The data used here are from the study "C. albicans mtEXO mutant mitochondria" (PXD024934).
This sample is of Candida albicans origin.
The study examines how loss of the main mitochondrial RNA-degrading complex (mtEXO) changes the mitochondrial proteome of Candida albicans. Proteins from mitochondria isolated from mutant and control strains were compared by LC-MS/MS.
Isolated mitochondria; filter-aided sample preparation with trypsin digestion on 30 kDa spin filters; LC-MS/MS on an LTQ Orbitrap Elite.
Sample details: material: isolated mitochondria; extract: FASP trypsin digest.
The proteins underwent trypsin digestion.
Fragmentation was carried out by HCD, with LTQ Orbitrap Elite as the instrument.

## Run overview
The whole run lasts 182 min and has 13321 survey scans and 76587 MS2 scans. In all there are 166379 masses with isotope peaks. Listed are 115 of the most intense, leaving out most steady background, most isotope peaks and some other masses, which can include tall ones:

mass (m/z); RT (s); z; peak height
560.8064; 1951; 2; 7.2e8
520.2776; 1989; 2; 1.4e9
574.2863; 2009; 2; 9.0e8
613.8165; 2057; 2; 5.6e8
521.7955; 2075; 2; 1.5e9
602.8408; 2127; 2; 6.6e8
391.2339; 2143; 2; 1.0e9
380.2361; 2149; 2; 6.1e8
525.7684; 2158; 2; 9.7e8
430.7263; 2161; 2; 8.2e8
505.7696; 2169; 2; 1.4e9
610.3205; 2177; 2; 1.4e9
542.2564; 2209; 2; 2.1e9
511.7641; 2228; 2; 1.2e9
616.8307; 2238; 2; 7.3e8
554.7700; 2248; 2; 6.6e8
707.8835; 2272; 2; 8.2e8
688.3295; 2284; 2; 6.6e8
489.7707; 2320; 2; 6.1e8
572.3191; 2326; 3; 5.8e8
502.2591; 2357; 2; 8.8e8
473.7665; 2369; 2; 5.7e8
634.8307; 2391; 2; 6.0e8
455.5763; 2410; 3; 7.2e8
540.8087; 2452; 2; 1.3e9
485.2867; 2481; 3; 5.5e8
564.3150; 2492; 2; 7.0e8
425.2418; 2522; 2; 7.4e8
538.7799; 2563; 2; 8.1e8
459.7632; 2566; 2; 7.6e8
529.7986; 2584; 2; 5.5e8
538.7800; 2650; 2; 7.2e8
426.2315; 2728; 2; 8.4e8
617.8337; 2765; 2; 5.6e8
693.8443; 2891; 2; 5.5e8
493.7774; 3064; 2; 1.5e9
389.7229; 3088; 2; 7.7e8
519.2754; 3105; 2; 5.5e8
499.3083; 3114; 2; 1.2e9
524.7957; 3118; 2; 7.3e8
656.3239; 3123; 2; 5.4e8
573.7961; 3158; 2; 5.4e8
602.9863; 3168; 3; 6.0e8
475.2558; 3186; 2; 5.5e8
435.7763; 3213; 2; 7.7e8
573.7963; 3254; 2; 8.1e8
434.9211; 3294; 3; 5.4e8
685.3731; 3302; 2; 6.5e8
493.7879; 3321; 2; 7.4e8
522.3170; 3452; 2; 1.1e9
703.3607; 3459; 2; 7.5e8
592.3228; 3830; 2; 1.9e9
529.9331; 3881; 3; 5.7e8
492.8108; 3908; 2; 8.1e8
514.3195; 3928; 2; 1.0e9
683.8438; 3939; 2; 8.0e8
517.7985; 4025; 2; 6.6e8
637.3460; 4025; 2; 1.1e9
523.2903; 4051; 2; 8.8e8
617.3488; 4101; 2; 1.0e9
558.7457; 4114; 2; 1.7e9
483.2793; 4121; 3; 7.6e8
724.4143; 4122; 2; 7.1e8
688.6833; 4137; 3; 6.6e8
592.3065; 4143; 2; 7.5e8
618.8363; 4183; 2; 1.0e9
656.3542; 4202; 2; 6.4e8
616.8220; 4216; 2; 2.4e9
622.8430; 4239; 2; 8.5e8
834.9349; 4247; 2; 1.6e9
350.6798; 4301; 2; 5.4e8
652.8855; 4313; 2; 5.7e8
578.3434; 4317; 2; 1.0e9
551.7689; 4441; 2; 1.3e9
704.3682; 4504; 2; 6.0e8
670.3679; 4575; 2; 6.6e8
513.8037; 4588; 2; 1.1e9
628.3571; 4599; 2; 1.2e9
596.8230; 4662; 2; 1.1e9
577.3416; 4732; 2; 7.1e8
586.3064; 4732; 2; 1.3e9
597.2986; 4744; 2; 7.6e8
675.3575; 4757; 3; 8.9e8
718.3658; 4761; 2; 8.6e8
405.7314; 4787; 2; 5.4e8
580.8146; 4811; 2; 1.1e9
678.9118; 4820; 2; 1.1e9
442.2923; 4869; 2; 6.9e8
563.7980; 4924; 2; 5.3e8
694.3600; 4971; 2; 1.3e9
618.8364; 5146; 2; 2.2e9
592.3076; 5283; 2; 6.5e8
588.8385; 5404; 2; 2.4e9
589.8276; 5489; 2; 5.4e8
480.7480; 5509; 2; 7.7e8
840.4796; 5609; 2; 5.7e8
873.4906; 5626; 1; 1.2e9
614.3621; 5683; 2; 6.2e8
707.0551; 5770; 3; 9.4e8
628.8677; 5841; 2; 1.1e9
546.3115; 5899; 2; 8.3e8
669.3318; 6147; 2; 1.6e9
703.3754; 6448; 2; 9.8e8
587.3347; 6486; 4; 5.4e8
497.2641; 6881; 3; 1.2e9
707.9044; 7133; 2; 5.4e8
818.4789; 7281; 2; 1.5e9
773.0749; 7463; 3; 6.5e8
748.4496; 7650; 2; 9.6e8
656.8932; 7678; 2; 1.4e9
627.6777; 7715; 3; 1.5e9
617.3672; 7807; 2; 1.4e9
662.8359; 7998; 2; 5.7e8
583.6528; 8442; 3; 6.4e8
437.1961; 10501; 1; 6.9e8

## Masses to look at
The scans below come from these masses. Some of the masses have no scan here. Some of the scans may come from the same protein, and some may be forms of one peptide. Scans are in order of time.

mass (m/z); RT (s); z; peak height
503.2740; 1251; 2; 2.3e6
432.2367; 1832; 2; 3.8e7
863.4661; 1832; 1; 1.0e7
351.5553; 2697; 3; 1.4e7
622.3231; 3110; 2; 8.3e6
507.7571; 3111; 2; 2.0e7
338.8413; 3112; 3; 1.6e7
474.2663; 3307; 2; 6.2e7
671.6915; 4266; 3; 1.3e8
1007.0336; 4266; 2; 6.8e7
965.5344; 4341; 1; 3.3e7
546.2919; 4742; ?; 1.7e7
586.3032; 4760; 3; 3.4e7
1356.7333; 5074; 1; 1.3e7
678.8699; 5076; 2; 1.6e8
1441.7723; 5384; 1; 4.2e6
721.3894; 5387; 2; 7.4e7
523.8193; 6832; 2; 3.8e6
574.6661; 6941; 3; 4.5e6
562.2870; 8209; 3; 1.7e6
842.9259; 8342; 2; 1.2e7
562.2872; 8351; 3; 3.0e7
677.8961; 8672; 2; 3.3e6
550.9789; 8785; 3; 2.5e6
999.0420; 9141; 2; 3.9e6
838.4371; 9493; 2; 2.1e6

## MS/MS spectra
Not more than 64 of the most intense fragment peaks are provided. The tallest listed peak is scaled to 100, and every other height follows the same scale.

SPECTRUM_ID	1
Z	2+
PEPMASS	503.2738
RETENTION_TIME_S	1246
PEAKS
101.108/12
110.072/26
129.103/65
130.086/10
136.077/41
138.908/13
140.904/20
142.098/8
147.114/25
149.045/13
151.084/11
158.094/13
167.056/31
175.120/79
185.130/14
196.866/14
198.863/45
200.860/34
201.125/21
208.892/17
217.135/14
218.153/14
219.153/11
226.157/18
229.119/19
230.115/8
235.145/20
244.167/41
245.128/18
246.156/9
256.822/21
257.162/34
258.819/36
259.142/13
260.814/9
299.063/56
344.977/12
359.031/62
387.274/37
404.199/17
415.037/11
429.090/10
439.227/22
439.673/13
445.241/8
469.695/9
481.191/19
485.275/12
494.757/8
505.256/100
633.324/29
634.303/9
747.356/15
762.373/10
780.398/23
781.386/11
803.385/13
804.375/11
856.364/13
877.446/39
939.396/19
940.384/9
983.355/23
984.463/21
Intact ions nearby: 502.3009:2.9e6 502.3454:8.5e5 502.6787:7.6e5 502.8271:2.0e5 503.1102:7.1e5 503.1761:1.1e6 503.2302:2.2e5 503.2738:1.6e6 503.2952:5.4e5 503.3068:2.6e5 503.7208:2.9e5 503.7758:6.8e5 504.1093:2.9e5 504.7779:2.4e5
Ion assignments: 147.114: y1, 244.167: y2, 445.241: y4, 633.324: y6, 780.398: y7, 877.446: y8, 439.227: y8++, 226.157: b2, 129.103: y1-H2O, 130.086: y1-NH3, 101.108: a1, 494.757: prec-NH3++
ID: KPFSTSNPK
Conf.: near certain, 99%

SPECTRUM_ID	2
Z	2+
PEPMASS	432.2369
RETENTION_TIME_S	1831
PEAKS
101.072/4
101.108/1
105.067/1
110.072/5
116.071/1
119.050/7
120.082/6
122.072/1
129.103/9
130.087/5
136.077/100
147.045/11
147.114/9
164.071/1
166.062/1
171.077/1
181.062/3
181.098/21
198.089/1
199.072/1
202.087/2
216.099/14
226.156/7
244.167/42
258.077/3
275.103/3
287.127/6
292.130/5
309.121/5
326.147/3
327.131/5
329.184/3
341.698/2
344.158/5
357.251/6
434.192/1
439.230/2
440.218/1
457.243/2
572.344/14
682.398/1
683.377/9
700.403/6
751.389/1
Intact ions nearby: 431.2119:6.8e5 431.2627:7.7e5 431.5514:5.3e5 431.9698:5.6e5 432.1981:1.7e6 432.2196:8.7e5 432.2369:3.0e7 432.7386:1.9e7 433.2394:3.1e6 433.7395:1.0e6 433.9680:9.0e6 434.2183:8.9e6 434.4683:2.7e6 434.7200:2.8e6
Ion assignments: 147.114: y1, 244.167: y2, 357.251: y3, 572.344: y5, 700.403: y6, 292.130: b2, 129.103: y1-H2O, 130.087: y1-NH3, 226.156: y2-H2O, 682.398: y6-H2O, 683.377: y6-NH3, 341.698: y6-H2O++, 275.103: b2-NH3, 198.089: internal-QS-H2O, 216.099: internal-QS, 326.147: internal-QSQ-H2O, 329.184: internal-SQL, 344.158: internal-QSQ, 457.243: internal-QSQL, 101.072: immonium Q, 101.108: immonium K, 136.077: immonium Y
ID: YQSQLPK
Conf.: near certain, 99%

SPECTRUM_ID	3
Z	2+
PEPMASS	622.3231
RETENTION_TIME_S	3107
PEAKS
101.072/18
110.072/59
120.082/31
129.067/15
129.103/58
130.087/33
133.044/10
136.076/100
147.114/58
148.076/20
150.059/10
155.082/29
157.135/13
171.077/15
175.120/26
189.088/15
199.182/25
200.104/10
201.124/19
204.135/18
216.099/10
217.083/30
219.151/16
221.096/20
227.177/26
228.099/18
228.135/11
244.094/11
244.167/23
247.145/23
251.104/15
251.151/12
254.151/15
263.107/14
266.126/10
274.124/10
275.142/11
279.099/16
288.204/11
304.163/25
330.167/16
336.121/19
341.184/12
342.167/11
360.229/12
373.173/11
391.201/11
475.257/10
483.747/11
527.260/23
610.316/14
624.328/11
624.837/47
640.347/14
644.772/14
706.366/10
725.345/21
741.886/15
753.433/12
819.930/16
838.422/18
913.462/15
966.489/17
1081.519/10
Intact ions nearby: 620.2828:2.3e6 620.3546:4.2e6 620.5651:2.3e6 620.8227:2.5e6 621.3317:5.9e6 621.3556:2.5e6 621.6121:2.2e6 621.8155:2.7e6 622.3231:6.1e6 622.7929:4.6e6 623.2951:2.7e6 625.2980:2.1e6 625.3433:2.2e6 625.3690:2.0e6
Ion assignments: 147.114: y1, 527.260: y4, 640.347: y5, 753.433: y6, 913.462: y7, 217.083: b2, 330.167: b3, 129.103: y1-H2O, 130.087: y1-NH3, 373.173: y3-NH3, 189.088: a2, 101.072: immonium Q, 110.072: immonium H, 133.044: immonium C(cam)
ID: TDLC(cam)LLHQDK picked at isotope +1
Conf.: very likely, 90%

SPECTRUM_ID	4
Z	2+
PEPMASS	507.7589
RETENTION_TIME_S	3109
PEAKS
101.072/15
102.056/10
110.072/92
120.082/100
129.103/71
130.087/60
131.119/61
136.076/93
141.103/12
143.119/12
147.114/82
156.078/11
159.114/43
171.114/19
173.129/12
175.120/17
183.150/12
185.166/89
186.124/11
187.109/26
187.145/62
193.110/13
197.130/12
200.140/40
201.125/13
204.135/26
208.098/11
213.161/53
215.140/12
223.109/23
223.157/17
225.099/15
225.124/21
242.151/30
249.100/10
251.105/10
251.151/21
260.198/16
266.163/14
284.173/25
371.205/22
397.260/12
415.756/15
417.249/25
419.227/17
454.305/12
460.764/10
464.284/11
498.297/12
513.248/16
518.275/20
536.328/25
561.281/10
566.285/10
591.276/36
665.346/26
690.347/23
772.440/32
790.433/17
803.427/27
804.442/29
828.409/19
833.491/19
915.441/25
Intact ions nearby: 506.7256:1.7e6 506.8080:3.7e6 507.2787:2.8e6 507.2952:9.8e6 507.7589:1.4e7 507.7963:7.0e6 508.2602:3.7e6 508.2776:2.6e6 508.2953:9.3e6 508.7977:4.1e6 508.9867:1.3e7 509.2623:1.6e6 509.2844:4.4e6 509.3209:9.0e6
Ion assignments: 147.114: y1, 284.173: y2, 371.205: y3, 518.275: y4, 665.346: y5, 828.409: y6, 915.441: y7, 187.109: b2, 129.103: y1-H2O, 130.087: y1-NH3, 266.163: y2-H2O, 159.114: a2, 110.072: immonium H, 120.082: immonium F, 136.076: immonium Y
ID: VSYFFSHK
Conf.: near certain, 99%

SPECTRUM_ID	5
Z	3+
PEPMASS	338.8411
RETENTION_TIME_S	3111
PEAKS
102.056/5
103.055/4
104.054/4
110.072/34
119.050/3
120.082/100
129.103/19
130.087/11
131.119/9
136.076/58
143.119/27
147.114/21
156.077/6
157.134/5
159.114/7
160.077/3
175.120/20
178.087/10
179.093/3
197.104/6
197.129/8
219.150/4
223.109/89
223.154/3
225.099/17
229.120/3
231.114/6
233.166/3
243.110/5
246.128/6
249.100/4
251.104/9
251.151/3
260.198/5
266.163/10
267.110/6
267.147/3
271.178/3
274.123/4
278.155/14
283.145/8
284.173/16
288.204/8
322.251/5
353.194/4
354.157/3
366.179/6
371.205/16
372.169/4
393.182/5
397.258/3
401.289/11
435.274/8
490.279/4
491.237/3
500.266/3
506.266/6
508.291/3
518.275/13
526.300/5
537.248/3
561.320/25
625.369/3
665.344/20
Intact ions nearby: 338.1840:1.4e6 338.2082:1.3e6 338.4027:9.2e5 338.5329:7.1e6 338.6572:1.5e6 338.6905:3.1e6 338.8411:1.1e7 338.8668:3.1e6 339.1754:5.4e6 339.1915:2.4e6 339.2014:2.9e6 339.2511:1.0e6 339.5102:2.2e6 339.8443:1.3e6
The same neutral mass as scan 4, in a different charge state and at about the same time. Recurring here: scan 4's y1, y2, y3, y4 and y5.
Ion assignments: 147.114: y1, 284.173: y2, 371.205: y3, 518.275: y4, 665.344: y5, 129.103: y1-H2O, 130.087: y1-NH3, 266.163: y2-H2O, 267.147: y2-NH3, 353.194: y3-H2O, 500.266: y4-H2O, 159.114: a2, 197.104: internal-SH-CO, 223.109: internal-SY-CO, 225.099: internal-SH, 251.104: internal-SY, 354.157: internal-FSH-H2O, 372.169: internal-FSH, 110.072: immonium H, 120.082: immonium F, 136.076: immonium Y
ID: VSYFFSHK
Conf.: near certain, 99%

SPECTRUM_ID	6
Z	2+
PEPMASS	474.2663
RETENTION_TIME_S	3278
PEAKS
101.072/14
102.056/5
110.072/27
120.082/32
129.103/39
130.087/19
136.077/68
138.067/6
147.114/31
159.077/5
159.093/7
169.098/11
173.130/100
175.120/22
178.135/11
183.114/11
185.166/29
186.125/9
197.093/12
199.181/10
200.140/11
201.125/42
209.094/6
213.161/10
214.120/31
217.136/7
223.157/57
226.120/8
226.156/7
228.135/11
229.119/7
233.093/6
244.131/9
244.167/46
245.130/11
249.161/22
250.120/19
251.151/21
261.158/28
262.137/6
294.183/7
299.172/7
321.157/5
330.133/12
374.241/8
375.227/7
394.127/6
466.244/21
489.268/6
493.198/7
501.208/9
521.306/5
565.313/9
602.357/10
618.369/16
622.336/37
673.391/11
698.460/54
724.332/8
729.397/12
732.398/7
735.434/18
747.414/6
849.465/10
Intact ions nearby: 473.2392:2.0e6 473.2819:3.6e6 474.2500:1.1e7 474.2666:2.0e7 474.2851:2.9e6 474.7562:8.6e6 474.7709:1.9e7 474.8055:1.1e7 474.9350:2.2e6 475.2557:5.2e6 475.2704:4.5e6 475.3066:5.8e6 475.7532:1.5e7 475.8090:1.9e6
Ion assignments: 147.114: y1, 261.158: y2, 374.241: y3, 521.306: y4, 618.369: y5, 747.414: y6, 201.125: b2, 129.103: y1-H2O, 130.087: y1-NH3, 244.131: y2-NH3, 729.397: y6-H2O, 183.114: b2-H2O, 173.130: a2, 102.056: immonium E, 120.082: immonium F
ID: TVEPFLNK
Conf.: near certain, 99%

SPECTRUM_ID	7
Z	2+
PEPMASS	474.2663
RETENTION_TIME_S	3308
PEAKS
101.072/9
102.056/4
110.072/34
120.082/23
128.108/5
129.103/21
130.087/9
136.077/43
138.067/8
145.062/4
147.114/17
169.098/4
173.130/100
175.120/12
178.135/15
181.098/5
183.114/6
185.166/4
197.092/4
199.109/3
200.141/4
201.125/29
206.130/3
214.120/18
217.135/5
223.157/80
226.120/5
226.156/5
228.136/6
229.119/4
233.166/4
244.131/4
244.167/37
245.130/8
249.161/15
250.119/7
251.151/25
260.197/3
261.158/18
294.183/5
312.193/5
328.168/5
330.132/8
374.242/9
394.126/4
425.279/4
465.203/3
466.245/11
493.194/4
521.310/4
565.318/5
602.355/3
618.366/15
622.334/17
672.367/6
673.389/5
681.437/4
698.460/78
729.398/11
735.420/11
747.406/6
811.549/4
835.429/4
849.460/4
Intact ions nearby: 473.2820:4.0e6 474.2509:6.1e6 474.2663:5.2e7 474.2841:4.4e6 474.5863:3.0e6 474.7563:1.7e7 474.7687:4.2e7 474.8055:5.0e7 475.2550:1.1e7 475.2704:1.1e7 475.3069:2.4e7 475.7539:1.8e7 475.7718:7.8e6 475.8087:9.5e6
The same precursor as scan 6. The peaks in common include scan 6's b2, y1, y2, y3, y4, y5 and y6.
Ion assignments: 147.114: y1, 261.158: y2, 374.242: y3, 521.310: y4, 618.366: y5, 747.406: y6, 201.125: b2, 129.103: y1-H2O, 130.087: y1-NH3, 244.131: y2-NH3, 729.398: y6-H2O, 183.114: b2-H2O, 173.130: a2, 102.056: immonium E, 120.082: immonium F
ID: TVEPFLNK
Conf.: near certain, 99%
Looks chimeric with: VNLGVGAYR, 2+, precursor 474.77. Ions: 175.120: y1, 214.120: b2, 466.245: y4, 622.334: y6, 735.420: y7, 849.460: y8

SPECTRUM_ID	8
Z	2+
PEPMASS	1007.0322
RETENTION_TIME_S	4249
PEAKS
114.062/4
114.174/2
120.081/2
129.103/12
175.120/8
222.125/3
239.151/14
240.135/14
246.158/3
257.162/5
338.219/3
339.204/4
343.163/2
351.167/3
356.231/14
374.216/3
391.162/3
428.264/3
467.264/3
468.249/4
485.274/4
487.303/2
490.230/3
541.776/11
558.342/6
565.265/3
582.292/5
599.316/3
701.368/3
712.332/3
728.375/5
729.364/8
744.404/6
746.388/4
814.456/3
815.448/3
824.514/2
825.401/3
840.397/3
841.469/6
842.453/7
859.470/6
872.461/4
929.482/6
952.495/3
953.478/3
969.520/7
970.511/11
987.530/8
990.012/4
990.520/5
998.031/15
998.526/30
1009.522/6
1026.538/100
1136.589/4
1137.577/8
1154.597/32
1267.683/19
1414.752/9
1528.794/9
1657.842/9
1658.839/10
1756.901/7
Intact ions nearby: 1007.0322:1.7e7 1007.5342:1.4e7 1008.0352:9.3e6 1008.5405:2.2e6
Ion assignments: 175.120: y1, 246.158: y2, 374.216: y3, 487.303: y4, 558.342: y5, 744.404: y7, 815.448: y8, 872.461: y9, 929.482: y10, 1026.538: y11, 1154.597: y12, 1267.683: y13, 1414.752: y14, 1528.794: y15, 1657.842: y16, 1756.901: y17, 257.162: b2, 356.231: b3, 485.274: b4, 599.316: b5, 746.388: b6, 859.470: b7, 987.530: b8, 728.375: b14++, 1009.522: y11-NH3, 1136.589: y12-H2O, 1137.577: y12-NH3, 239.151: b2-H2O, 240.135: b2-NH3, 338.219: b3-H2O, 339.204: b3-NH3, 467.264: b4-H2O, 468.249: b4-NH3, 582.292: b5-NH3, 729.364: b6-NH3, 841.469: b7-H2O, 842.453: b7-NH3, 969.520: b8-H2O, 970.511: b8-NH3, 998.031: prec-H2O++, 998.526: prec-NH3++, 343.163: internal-VEN, 391.162: internal-ENF, 490.230: internal-VENF, 120.081: immonium F, 1658.839: y16 iso1
ID: QKVENFIQPGGAGEALQAR
Conf.: near certain, 99%

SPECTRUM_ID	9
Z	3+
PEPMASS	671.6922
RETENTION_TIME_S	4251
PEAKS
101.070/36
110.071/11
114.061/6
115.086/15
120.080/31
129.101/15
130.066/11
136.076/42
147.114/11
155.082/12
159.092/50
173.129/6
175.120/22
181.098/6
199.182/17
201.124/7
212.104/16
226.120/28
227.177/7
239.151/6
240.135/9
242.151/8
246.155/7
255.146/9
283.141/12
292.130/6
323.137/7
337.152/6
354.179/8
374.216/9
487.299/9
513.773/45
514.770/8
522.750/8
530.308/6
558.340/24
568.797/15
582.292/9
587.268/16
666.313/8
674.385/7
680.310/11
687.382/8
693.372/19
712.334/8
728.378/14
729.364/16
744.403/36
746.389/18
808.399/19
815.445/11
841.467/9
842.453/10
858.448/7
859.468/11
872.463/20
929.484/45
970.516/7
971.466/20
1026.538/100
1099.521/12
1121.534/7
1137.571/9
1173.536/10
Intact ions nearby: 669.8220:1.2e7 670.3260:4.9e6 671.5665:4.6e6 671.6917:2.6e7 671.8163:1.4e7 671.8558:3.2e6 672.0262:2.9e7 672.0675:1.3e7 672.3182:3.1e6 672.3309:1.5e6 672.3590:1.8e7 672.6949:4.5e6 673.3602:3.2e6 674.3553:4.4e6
The same neutral mass as scan 8, at another charge and at about the same time. The peaks in common include scan 8's y3, y4, y5, y7, y8, y9, y10 and y11.
Ion assignments: 175.120: y1, 246.155: y2, 374.216: y3, 487.299: y4, 558.340: y5, 687.382: y6, 744.403: y7, 815.445: y8, 872.463: y9, 929.484: y10, 1026.538: y11, 513.773: y11++, 746.389: b6, 859.468: b7, 728.378: b14++, 1137.571: y12-NH3, 568.797: y12-H2O++, 239.151: b2-H2O, 240.135: b2-NH3, 120.080: b2-H2O++, 582.292: b5-NH3, 729.364: b6-NH3, 841.467: b7-H2O, 842.453: b7-NH3, 970.516: b8-NH3, 101.070: a1, 155.082: internal-PG, 212.104: internal-PGG, 226.120: internal-QP, 242.151: internal-IQ, 283.141: internal-QPG
ID: QKVENFIQPGGAGEALQAR
Conf.: near certain, 99%

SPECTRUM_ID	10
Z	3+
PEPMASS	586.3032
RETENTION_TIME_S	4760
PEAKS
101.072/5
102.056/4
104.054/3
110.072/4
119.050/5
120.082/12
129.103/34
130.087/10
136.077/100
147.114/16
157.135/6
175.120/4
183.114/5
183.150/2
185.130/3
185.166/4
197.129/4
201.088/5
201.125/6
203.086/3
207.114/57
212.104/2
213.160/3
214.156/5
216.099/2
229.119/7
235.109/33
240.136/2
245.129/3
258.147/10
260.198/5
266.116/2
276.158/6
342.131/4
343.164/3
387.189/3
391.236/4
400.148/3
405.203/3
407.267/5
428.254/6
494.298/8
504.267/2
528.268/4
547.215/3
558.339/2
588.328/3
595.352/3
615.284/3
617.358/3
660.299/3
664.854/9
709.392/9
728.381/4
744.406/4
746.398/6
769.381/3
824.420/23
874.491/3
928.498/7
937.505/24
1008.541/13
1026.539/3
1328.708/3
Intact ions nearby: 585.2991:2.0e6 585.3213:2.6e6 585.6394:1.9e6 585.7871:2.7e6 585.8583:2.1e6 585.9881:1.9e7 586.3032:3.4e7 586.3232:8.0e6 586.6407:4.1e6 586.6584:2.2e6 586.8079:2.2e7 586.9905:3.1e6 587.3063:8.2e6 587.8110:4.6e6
Relative to scan 8, this peptide measures about 256.16 Da lighter. The peaks in common include scan 8's y1, y5, y7 and y11. Moved by the same mass: scan 8's b4 to 229.119 (b2 here), b5 to 343.164 (b3 here).
Ion assignments: 175.120: y1, 558.339: y5, 744.406: y7, 1026.539: y11, 229.119: b2, 343.164: b3, 201.125: a2, 101.072: immonium Q, 102.056: immonium E, 120.082: immonium F
ID: VENFIQPGGAGEALQAR
Conf.: very likely, 90%
Looks chimeric with: KAEVPEDLKELVEEK, 3+, precursor 585.99. Ions: 147.114: y1, 276.158: y2, 405.203: y3, 428.254: b4, 504.267: y4, 617.358: y5, 746.398: y6, 769.381: b7, 874.491: y7, 1328.708: y11

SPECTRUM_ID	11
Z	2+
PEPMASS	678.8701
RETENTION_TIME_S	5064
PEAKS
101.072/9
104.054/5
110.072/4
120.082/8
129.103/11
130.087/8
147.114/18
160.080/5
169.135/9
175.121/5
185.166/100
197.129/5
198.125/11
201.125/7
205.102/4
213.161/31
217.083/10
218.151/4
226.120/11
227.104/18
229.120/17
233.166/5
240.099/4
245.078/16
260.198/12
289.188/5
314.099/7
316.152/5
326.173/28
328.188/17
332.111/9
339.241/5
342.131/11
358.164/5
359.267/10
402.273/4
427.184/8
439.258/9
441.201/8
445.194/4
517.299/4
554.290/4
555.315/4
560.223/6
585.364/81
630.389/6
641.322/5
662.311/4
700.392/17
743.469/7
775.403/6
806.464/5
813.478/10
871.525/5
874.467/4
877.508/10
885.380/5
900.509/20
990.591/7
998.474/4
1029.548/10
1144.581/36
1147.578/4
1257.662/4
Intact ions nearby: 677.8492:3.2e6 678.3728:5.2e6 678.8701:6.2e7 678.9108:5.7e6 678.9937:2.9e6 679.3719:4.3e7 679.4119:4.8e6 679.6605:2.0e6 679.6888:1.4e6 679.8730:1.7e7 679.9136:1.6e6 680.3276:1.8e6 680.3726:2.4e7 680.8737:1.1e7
Ion assignments: 147.114: y1, 260.198: y2, 359.267: y3, 585.364: y5, 700.392: y6, 813.478: y7, 900.509: y8, 1029.548: y9, 1144.581: y10, 1257.662: y11, 213.161: b2, 328.188: b3, 998.474: b9, 129.103: y1-H2O, 130.087: y1-NH3, 185.166: a2, 201.125: internal-SL, 217.083: internal-ES, 227.104: internal-PE, 229.120: internal-LD, 245.078: internal-DE, 314.099: internal-DES-H2O, 316.152: internal-SLD, 326.173: internal-LDP, 332.111: internal-DES, 342.131: internal-DPE, 358.164: internal-LDE, 439.258: internal-PEVI, 441.201: internal-DPEV, 445.194: internal-LDES
ID: VLDESLDPEVIK
Conf.: near certain, 99%

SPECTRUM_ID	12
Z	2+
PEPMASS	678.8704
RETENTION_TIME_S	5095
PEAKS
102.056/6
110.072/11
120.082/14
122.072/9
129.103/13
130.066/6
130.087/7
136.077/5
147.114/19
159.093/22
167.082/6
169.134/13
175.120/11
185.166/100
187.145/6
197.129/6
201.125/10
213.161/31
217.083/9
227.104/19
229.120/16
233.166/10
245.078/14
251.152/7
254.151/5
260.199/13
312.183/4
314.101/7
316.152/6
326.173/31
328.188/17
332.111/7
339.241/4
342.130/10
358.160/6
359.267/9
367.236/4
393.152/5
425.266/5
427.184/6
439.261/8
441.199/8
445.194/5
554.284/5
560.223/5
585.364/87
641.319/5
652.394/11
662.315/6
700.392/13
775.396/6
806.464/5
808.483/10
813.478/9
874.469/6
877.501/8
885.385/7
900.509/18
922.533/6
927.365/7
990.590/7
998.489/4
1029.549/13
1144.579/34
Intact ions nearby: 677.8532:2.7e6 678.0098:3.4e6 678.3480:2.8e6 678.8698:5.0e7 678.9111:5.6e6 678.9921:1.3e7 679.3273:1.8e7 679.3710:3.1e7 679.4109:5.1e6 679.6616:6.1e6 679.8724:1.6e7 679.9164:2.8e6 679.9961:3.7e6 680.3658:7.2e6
Same precursor as scan 11. Recurring here: that scan's y2, y3, y5, y6, y7, y8, y9 and y10.
Ion assignments: 147.114: y1, 260.199: y2, 359.267: y3, 585.364: y5, 700.392: y6, 813.478: y7, 900.509: y8, 1029.549: y9, 1144.579: y10, 213.161: b2, 328.188: b3, 129.103: y1-H2O, 130.087: y1-NH3, 185.166: a2, 201.125: internal-SL, 217.083: internal-ES, 227.104: internal-PE, 229.120: internal-LD, 245.078: internal-DE, 314.101: internal-DES-H2O, 316.152: internal-SLD, 326.173: internal-LDP, 332.111: internal-DES, 342.130: internal-DPE, 358.160: internal-LDE, 439.261: internal-PEVI, 441.199: internal-DPEV, 445.194: internal-LDES, 102.056: immonium E
ID: VLDESLDPEVIK
Conf.: near certain, 99%

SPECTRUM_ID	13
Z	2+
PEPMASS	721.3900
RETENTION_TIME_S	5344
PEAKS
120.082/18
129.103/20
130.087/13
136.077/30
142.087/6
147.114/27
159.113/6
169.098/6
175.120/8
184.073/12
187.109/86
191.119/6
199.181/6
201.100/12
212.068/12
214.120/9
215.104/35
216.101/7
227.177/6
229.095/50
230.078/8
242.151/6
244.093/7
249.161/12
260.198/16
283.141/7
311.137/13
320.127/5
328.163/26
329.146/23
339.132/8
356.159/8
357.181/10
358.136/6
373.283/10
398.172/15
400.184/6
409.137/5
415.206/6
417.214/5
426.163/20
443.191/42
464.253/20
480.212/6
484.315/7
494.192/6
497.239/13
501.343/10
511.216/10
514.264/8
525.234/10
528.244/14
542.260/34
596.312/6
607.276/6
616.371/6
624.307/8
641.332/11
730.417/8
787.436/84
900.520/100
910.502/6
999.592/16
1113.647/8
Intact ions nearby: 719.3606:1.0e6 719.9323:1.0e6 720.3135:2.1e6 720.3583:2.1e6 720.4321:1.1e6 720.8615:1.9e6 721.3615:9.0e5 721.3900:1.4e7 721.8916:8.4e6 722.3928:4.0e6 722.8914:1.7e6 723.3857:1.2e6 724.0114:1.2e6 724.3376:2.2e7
Ion assignments: 147.114: y1, 260.198: y2, 373.283: y3, 501.343: y4, 616.371: y5, 730.417: y6, 787.436: y7, 900.520: y8, 999.592: y9, 215.104: b2, 329.146: b3, 443.191: b4, 542.260: b5, 129.103: y1-H2O, 130.087: y1-NH3, 484.315: y4-NH3, 311.137: b3-H2O, 426.163: b4-NH3, 525.234: b5-NH3, 187.109: a2, 514.264: a5, 199.181: internal-LL-CO, 201.100: internal-NN-CO, 214.120: internal-VN, 216.101: internal-DQ-CO, 227.177: internal-LL, 229.095: internal-NN, 230.078: internal-ND, 242.151: internal-QL, 244.093: internal-DQ, 328.163: internal-VNN, 357.181: internal-DQL, 358.136: internal-NDQ, 400.184: internal-IGND
ID: DVNNVIGNDQLLK
Conf.: near certain, 99%

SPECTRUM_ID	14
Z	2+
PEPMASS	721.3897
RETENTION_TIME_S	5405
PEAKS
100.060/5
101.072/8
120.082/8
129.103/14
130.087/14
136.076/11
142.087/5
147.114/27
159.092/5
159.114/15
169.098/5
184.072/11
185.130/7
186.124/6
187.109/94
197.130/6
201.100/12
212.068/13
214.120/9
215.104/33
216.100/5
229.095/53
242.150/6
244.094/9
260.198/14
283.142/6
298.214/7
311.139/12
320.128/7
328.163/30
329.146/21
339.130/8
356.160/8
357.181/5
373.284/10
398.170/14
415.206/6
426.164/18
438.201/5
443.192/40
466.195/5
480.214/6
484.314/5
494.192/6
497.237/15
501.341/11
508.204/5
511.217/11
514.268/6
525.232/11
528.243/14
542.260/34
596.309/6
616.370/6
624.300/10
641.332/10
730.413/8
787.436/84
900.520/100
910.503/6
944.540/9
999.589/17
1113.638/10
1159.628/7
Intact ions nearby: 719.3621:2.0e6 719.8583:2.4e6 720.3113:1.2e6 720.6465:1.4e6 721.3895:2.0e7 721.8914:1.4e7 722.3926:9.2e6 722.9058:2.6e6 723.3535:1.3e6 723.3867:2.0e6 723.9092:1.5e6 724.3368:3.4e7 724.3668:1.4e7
The same precursor as scan 13. The peaks in common include scan 13's y2, y3, y4, y5, y6, y7, y8 and y9.
Ion assignments: 147.114: y1, 260.198: y2, 373.284: y3, 501.341: y4, 616.370: y5, 730.413: y6, 787.436: y7, 900.520: y8, 999.589: y9, 1113.638: y10, 215.104: b2, 329.146: b3, 443.192: b4, 542.260: b5, 129.103: y1-H2O, 130.087: y1-NH3, 484.314: y4-NH3, 311.139: b3-H2O, 426.164: b4-NH3, 525.232: b5-NH3, 187.109: a2, 514.268: a5, 186.124: internal-VN-CO, 201.100: internal-NN-CO, 214.120: internal-VN, 216.100: internal-DQ-CO, 229.095: internal-NN, 242.150: internal-QL, 244.094: internal-DQ, 328.163: internal-VNN, 357.181: internal-DQL, 101.072: immonium Q
ID: DVNNVIGNDQLLK
Conf.: near certain, 99%

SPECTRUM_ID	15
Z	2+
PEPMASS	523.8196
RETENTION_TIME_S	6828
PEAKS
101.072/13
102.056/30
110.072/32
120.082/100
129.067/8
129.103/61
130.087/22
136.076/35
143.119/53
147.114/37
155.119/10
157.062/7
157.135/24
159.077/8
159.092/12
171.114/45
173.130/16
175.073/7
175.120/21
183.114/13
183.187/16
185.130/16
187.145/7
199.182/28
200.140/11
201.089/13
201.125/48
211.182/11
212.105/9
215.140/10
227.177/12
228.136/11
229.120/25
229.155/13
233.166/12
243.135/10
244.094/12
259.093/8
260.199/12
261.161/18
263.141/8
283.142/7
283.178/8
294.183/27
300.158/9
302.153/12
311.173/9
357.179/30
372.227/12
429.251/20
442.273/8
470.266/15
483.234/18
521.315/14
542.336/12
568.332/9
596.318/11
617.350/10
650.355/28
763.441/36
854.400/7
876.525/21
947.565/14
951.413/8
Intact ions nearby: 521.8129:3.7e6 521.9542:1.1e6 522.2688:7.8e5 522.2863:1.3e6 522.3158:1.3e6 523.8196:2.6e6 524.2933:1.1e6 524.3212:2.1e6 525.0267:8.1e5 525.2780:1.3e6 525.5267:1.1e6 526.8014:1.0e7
Ion assignments: 147.114: y1, 294.183: y2, 521.315: y4, 261.161: y4++, 650.355: y5, 763.441: y6, 876.525: y7, 947.565: y8, 171.114: b2, 129.103: y1-H2O, 130.087: y1-NH3, 143.119: a2, 357.179: internal-IEN, 470.266: internal-IIEN, 102.056: immonium E, 120.082: immonium F
ID: VAIIENIFK
Conf.: near certain, 99%
Looks chimeric with: DRPNLEEVVEELK, 3+, precursor 523.94. Ions: 260.199: y2, 483.234: b4, 596.318: b5, 617.350: y5, 854.400: b7

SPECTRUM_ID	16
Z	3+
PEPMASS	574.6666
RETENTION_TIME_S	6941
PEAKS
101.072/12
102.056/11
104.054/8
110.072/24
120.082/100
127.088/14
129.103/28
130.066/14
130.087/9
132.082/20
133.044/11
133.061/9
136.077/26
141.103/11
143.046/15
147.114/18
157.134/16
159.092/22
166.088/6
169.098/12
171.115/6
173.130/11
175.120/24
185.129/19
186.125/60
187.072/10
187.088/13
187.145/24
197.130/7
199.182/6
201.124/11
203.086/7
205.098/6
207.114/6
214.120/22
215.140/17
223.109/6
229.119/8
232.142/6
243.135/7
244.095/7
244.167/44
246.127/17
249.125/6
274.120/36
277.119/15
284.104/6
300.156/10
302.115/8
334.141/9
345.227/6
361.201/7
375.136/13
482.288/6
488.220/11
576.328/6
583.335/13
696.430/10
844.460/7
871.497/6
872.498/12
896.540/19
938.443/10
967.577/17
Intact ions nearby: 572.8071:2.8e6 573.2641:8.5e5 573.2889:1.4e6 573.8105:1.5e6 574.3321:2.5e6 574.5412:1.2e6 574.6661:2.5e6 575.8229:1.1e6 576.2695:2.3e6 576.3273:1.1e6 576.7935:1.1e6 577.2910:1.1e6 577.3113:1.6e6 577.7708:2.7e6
Ion assignments: 175.120: y1, 232.142: y2, 345.227: y3, 482.288: y4, 583.335: y5, 896.540: y8, 967.577: y9, 214.120: b2, 186.125: a2, 300.156: internal-ALD, 101.072: immonium Q, 110.072: immonium H
ID: NVIALDQASILTHLGR picked at isotope +1
Conf.: near certain, 98%

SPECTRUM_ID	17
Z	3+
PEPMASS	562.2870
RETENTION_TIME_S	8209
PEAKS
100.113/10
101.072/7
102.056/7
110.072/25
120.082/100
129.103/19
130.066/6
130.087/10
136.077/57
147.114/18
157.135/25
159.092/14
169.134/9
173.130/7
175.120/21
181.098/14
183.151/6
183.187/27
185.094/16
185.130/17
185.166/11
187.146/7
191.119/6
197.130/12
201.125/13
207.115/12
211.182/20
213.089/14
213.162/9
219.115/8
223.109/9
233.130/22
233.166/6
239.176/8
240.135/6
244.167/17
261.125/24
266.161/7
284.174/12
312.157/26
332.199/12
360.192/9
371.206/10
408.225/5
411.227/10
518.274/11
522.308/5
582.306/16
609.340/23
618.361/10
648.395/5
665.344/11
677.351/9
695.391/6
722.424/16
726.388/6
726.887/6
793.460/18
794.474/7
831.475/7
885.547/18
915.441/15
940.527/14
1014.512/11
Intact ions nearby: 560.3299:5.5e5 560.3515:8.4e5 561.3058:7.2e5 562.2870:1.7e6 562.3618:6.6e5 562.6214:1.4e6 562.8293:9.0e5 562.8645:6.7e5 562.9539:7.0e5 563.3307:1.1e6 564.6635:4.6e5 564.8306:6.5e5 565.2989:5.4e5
Compared with scan 4, the neutral mass is about 670.34 Da heavier. Shared peaks include scan 4's y1, y2, y3, y4, y5 and y7.
Ion assignments: 147.114: y1, 284.174: y2, 371.206: y3, 518.274: y4, 665.344: y5, 915.441: y7, 1014.512: y8, 213.089: b2, 312.157: b3, 411.227: b4, 129.103: y1-H2O, 130.087: y1-NH3, 266.161: y2-H2O, 185.094: a2, 360.192: internal-VPY, 110.072: immonium H, 120.082: immonium F, 136.077: immonium Y
ID: DPVVPYVSYFFSHK
Conf.: near certain, 99%
Looks chimeric with: ALFAISSFIR, 2+, precursor 562.83. Ions: 175.120: y1, 185.130: b2, 332.199: b3, 522.308: y4, 609.340: y5, 722.424: y6, 793.460: y7, 940.527: y8

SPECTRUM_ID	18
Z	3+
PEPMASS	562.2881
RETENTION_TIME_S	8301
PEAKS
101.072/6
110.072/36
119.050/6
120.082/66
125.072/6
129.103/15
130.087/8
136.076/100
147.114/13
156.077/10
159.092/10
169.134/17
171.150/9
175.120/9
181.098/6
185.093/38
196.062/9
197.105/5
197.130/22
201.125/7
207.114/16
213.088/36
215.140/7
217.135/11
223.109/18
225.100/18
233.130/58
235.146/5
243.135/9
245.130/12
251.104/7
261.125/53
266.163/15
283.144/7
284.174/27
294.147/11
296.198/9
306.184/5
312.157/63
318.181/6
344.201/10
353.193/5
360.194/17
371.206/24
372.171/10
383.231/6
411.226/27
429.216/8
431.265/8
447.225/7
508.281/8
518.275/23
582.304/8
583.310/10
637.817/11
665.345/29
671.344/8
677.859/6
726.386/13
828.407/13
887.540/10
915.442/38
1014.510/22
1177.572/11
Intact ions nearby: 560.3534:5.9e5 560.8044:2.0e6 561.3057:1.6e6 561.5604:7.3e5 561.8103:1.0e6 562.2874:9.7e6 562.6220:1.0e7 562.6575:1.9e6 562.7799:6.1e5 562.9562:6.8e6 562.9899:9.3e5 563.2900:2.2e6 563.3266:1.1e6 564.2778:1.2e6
The same precursor as scan 17, but 2 min later. Shared peaks include that scan's b4, y1, y2, y3, y4, y5, y7 and y8.
Ion assignments: 147.114: y1, 284.174: y2, 371.206: y3, 518.275: y4, 665.345: y5, 828.407: y6, 915.442: y7, 1014.510: y8, 1177.572: y9, 637.817: y10++, 213.088: b2, 312.157: b3, 411.226: b4, 508.281: b5, 671.344: b6, 129.103: y1-H2O, 130.087: y1-NH3, 266.163: y2-H2O, 353.193: y3-H2O, 294.147: b3-H2O, 185.093: a2, 383.231: a4, 169.134: internal-PV-CO, 197.105: internal-SH-CO, 197.130: internal-PV, 223.109: internal-SY-CO, 225.100: internal-SH, 233.130: internal-PY-CO, 251.104: internal-SY, 261.125: internal-PY, 296.198: internal-PVV, 360.194: internal-VPY, 372.171: internal-FSH, 447.225: internal-PYVS, 110.072: immonium H, 120.082: immonium F, 136.076: immonium Y
ID: DPVVPYVSYFFSHK
Conf.: near certain, 99%

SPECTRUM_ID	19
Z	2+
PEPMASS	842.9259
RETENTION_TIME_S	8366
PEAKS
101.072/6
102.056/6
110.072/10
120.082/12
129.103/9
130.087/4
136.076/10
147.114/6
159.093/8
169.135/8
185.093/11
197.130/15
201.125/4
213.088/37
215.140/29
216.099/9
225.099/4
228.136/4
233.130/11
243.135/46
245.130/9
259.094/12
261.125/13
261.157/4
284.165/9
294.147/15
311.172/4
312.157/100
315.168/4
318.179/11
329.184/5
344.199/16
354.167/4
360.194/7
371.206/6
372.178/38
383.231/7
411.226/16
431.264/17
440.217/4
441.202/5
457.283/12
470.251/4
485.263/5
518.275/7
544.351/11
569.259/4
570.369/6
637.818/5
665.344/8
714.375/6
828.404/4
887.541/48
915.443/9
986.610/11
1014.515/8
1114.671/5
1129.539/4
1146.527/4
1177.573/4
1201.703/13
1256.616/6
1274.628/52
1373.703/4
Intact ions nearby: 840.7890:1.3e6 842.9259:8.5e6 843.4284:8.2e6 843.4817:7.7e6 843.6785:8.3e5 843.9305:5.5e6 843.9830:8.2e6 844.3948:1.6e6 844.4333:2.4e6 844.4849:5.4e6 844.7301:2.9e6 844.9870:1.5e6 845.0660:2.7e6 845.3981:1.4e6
Same neutral mass as scan 17, at another charge, but 3 min later. Recurring here: scan 17's b3, b4, y1, y3, y4, y5, y7 and y8.
Ion assignments: 147.114: y1, 371.206: y3, 518.275: y4, 665.344: y5, 828.404: y6, 915.443: y7, 1014.515: y8, 1177.573: y9, 1274.628: y10, 637.818: y10++, 1373.703: y11, 213.088: b2, 312.157: b3, 411.226: b4, 129.103: y1-H2O, 130.087: y1-NH3, 1256.616: y10-H2O, 294.147: b3-H2O, 185.093: a2, 284.165: a3, 383.231: a4, 169.135: internal-PV-CO, 197.130: internal-PV, 225.099: internal-SH, 233.130: internal-PY-CO, 261.125: internal-PY, 360.194: internal-VPY, 110.072: immonium H, 120.082: immonium F, 136.076: immonium Y
ID: DPVVPYVSYFFSHK
Conf.: near certain, 99%
Looks chimeric with: IEELSQVPFVILGNK, 2+, precursor 843.48. Ions: 243.135: b2, 261.157: y2, 318.179: y3, 372.178: b3, 431.264: y4, 485.263: b4, 544.351: y5, 887.541: y8, 986.610: y9, 1114.671: y10, 1201.703: y11

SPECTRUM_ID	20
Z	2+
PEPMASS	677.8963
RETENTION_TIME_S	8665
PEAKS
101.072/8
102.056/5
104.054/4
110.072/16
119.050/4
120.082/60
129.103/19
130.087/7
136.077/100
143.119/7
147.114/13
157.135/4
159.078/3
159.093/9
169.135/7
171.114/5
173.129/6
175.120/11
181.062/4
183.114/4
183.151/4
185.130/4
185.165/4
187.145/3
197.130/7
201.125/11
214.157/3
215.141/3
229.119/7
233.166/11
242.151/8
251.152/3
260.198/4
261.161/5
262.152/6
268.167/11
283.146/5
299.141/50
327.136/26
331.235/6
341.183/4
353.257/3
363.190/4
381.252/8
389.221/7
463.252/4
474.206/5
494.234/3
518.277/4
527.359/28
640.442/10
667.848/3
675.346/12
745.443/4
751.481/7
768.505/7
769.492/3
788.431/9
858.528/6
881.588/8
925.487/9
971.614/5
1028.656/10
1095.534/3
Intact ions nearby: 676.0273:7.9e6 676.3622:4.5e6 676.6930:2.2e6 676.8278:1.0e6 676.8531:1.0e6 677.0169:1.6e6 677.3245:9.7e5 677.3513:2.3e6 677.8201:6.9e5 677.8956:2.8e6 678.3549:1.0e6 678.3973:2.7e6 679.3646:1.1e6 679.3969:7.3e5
Ion assignments: 147.114: y1, 260.198: y2, 331.235: y3, 527.359: y5, 640.442: y6, 768.505: y7, 881.588: y8, 1028.656: y9, 327.136: b2, 474.206: b3, 925.487: b7, 129.103: y1-H2O, 130.087: y1-NH3, 751.481: y7-NH3, 299.141: a2, 143.119: internal-VA-CO, 157.135: internal-AL-CO, 169.135: internal-PV-CO, 171.114: internal-VA, 185.130: internal-AL, 197.130: internal-PV, 214.157: internal-LQ-CO, 233.166: internal-FL-CO, 242.151: internal-LQ, 261.161: internal-FL, 268.167: internal-PVA, 381.252: internal-LPVA, 389.221: internal-FLQ, 101.072: immonium Q, 120.082: immonium F, 136.077: immonium Y
ID: YYFLQLPVALK
Conf.: near certain, 99%

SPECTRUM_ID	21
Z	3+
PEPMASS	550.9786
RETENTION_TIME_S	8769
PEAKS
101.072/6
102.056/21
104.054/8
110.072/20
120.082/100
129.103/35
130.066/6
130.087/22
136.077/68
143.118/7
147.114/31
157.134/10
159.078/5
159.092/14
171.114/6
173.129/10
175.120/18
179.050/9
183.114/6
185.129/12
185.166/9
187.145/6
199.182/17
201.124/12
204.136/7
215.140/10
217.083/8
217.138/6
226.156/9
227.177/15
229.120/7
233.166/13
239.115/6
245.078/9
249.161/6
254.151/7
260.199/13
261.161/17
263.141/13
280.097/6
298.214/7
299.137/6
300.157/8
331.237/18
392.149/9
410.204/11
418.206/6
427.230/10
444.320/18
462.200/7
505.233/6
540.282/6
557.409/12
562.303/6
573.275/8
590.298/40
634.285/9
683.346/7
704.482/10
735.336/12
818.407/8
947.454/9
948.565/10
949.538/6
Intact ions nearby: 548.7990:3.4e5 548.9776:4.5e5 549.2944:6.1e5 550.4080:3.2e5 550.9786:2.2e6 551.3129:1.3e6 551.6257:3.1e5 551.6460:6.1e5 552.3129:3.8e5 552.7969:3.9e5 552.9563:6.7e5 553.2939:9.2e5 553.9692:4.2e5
Ion assignments: 147.114: y1, 260.199: y2, 331.237: y3, 444.320: y4, 557.409: y5, 704.482: y6, 226.156: b2, 427.230: b4, 590.298: b5, 818.407: b7, 947.454: b8, 129.103: y1-H2O, 130.087: y1-NH3, 410.204: b4-NH3, 573.275: b5-NH3, 562.303: a5, 157.134: internal-LA-CO, 185.129: internal-LA, 199.182: internal-LL-CO, 201.124: internal-LD-CO, 217.083: internal-DE-CO, 227.177: internal-LL, 229.120: internal-LD, 233.166: internal-FL-CO, 245.078: internal-DE, 261.161: internal-FL, 298.214: internal-LLA, 299.137: internal-PSN, 392.149: internal-DEF, 462.200: internal-PSNY, 505.233: internal-LDEF, 102.056: immonium E, 120.082: immonium F, 136.077: immonium Y
ID: KPSNYLDEFLLAIK
Conf.: near certain, 99%

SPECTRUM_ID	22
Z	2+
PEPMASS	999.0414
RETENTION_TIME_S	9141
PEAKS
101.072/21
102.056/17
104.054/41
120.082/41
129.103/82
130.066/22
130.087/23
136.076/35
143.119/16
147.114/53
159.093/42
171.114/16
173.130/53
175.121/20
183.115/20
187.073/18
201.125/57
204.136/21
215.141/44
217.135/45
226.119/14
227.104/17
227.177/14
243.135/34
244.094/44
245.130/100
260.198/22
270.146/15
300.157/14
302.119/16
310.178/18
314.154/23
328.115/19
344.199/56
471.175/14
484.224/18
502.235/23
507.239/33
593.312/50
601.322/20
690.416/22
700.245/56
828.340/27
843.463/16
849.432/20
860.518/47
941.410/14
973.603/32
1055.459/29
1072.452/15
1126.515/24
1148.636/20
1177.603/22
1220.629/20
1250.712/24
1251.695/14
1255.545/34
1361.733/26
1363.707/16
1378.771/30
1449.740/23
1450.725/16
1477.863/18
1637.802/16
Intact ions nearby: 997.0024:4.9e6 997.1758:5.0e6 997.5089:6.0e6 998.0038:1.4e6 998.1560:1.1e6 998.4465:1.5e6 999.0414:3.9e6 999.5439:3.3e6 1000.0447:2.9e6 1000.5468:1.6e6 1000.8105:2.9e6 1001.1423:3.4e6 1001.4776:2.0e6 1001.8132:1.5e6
Ion assignments: 147.114: y1, 260.198: y2, 690.416: y6, 860.518: y8, 973.603: y9, 1250.712: y11, 1378.771: y12, 201.125: b2, 129.103: y1-H2O, 130.087: y1-NH3, 1361.733: y12-NH3, 183.115: b2-H2O, 314.154: b3-H2O, 502.235: b5-H2O, 173.130: a2, 101.072: immonium Q, 102.056: immonium E, 104.054: immonium M, 136.076: immonium Y
ID: VTMSTVQNYLGLTSEILK
Conf.: very likely, 90%

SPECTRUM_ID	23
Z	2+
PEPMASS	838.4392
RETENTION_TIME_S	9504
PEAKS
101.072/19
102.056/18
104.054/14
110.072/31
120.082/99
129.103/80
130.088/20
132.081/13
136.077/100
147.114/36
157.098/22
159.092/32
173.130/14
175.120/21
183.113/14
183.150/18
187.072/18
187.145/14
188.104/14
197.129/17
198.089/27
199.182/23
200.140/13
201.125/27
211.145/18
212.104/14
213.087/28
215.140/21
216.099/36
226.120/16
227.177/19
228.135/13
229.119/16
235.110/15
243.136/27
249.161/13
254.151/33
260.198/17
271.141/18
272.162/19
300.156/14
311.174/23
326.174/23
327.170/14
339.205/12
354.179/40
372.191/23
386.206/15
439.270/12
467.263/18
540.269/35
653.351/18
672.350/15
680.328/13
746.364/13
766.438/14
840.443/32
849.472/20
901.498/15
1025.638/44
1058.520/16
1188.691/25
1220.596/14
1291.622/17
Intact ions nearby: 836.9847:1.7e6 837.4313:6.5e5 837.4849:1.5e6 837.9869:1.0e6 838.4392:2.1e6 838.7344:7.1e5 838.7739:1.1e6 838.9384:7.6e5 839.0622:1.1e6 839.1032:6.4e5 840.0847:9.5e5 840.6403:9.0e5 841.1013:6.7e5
Ion assignments: 147.114: y1, 680.328: y5, 1220.596: y9, 1291.622: y10, 272.162: b3, 129.103: y1-H2O, 130.088: y1-NH3, 386.206: y3-H2O, 254.151: b3-H2O, 101.072: immonium Q, 102.056: immonium E, 120.082: immonium F, 136.077: immonium Y
ID: ASLIAYYTIEFQEK
Conf.: very likely, 90%

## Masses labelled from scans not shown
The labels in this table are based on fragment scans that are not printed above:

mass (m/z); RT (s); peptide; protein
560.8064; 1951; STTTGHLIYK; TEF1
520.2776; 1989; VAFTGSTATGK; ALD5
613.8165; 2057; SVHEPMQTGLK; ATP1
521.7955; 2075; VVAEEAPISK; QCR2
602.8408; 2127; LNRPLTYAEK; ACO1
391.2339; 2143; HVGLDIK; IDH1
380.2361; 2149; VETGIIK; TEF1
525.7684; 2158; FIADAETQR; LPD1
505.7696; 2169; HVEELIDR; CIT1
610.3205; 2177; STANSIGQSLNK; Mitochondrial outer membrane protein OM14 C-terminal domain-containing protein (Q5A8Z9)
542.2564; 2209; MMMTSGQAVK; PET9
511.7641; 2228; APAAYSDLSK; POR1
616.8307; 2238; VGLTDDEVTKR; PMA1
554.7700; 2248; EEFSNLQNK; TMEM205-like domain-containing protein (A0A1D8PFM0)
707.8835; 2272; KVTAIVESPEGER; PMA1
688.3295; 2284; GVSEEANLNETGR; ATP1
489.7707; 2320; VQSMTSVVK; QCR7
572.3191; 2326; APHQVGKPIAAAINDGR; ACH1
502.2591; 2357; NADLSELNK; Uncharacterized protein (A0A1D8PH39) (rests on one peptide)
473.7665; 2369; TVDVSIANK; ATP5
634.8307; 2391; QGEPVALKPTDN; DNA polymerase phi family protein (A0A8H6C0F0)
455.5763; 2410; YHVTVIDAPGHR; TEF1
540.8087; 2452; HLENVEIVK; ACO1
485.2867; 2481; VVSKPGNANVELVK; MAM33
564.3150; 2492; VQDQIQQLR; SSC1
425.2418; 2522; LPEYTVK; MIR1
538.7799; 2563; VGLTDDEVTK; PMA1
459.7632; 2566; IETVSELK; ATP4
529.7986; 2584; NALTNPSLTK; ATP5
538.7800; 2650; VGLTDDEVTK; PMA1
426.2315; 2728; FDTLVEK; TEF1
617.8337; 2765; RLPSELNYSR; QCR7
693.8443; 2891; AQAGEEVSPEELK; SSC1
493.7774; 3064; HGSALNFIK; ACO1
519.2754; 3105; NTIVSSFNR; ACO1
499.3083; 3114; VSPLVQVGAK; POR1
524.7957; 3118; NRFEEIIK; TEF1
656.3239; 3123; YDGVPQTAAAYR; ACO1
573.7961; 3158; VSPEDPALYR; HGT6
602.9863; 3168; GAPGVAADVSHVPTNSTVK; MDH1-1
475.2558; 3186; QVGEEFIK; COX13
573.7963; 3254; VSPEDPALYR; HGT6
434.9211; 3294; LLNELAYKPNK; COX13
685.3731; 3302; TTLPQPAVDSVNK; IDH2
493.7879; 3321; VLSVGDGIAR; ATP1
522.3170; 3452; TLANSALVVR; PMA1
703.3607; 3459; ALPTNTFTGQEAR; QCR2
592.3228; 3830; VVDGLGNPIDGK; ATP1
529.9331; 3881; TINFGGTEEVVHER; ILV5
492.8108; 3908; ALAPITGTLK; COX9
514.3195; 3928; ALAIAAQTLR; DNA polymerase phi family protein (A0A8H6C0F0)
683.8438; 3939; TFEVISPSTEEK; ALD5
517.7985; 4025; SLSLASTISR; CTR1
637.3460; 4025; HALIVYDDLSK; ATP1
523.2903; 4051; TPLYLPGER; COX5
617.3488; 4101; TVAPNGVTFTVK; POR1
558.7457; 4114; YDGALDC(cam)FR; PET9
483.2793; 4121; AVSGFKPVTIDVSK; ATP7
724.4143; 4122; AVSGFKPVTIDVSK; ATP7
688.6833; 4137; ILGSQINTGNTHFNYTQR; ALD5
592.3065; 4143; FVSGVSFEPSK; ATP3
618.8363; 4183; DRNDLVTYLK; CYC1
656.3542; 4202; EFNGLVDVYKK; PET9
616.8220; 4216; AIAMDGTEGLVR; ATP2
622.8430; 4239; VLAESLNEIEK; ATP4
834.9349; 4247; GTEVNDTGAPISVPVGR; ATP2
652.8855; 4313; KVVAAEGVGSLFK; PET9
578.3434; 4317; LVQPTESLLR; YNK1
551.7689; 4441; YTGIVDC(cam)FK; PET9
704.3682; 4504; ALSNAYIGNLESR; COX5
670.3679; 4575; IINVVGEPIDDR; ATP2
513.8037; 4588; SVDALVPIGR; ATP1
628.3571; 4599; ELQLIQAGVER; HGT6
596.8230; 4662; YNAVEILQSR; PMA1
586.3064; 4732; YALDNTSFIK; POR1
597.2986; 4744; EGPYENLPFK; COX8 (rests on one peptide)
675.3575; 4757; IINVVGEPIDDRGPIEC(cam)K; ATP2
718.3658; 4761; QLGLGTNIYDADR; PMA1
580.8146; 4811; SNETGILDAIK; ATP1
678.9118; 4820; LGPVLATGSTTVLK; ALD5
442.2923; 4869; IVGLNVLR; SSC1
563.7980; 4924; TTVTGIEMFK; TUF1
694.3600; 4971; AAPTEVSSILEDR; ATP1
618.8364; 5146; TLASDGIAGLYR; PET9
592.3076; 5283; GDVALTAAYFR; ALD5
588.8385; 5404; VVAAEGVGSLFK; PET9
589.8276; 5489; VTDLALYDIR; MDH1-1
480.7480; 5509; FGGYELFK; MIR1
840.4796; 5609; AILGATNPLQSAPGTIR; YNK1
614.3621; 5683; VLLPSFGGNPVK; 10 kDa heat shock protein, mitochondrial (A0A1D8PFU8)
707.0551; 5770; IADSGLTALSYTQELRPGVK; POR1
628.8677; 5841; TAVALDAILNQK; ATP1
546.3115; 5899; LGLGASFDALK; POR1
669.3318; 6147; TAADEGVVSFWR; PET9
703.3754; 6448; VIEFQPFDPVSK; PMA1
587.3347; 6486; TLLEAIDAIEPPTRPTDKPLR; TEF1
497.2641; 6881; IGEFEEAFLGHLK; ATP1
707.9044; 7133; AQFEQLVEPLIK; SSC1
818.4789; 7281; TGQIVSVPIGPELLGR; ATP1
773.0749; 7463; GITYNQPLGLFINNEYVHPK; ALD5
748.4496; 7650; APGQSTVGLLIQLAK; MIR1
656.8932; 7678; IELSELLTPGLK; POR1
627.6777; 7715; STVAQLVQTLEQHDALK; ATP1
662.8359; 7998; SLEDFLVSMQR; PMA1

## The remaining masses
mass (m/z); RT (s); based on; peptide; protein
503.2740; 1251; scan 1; KPFSTSNPK; CAT2
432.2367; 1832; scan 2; YQSQLPK; CAT2
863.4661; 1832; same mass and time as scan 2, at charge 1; YQSQLPK; CAT2
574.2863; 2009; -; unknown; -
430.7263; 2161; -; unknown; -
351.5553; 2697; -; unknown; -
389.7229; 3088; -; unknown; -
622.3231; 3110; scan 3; TDLC(cam)LLHQDK picked at isotope +1; NTE1
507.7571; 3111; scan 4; VSYFFSHK; CAT2
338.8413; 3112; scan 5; VSYFFSHK; CAT2
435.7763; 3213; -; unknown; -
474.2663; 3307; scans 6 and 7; TVEPFLNK; CAT2
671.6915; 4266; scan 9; QKVENFIQPGGAGEALQAR; CAT2
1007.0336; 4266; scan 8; QKVENFIQPGGAGEALQAR; CAT2
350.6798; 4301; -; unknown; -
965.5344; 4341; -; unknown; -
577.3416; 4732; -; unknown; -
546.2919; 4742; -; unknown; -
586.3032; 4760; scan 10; VENFIQPGGAGEALQAR; CAT2
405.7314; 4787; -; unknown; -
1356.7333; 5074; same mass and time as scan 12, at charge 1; VLDESLDPEVIK; CAT2
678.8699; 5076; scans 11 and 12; VLDESLDPEVIK; CAT2
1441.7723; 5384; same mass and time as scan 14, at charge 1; DVNNVIGNDQLLK; CAT2
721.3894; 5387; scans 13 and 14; DVNNVIGNDQLLK; CAT2
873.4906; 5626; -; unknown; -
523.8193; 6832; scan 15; VAIIENIFK; NTE1
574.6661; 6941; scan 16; NVIALDQASILTHLGR picked at isotope +1; NTE1
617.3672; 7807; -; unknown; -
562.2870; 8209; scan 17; DPVVPYVSYFFSHK; CAT2
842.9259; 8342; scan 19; DPVVPYVSYFFSHK; CAT2
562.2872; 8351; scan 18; DPVVPYVSYFFSHK; CAT2
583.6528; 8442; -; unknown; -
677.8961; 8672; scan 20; YYFLQLPVALK; NTE1
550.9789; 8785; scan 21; KPSNYLDEFLLAIK; NTE1
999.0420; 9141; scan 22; VTMSTVQNYLGLTSEILK; NTE1
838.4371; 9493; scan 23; ASLIAYYTIEFQEK; CAT2
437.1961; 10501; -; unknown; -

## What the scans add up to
- Scans 1, 2, 4, 5, 6, 7, 8, 9, 10, 11, 12, 13, 14, 17, 18, 19 and 23: 10 peptides of Carnitine O-acetyltransferase, mitochondrial (CAT2, Q5AMQ5). These scans cover residues 28-36, 42-48, 64-71, 79-97 and 123-175 of its 632 residues.
- Scans 3, 15, 16, 20, 21 and 22: 6 peptides of Lysophospholipase NTE1 (NTE1, Q5A368). These scans cover residues 126-139, 345-362, 482-490, 687-697, 880-895 and 973-982 of its 1386 residues.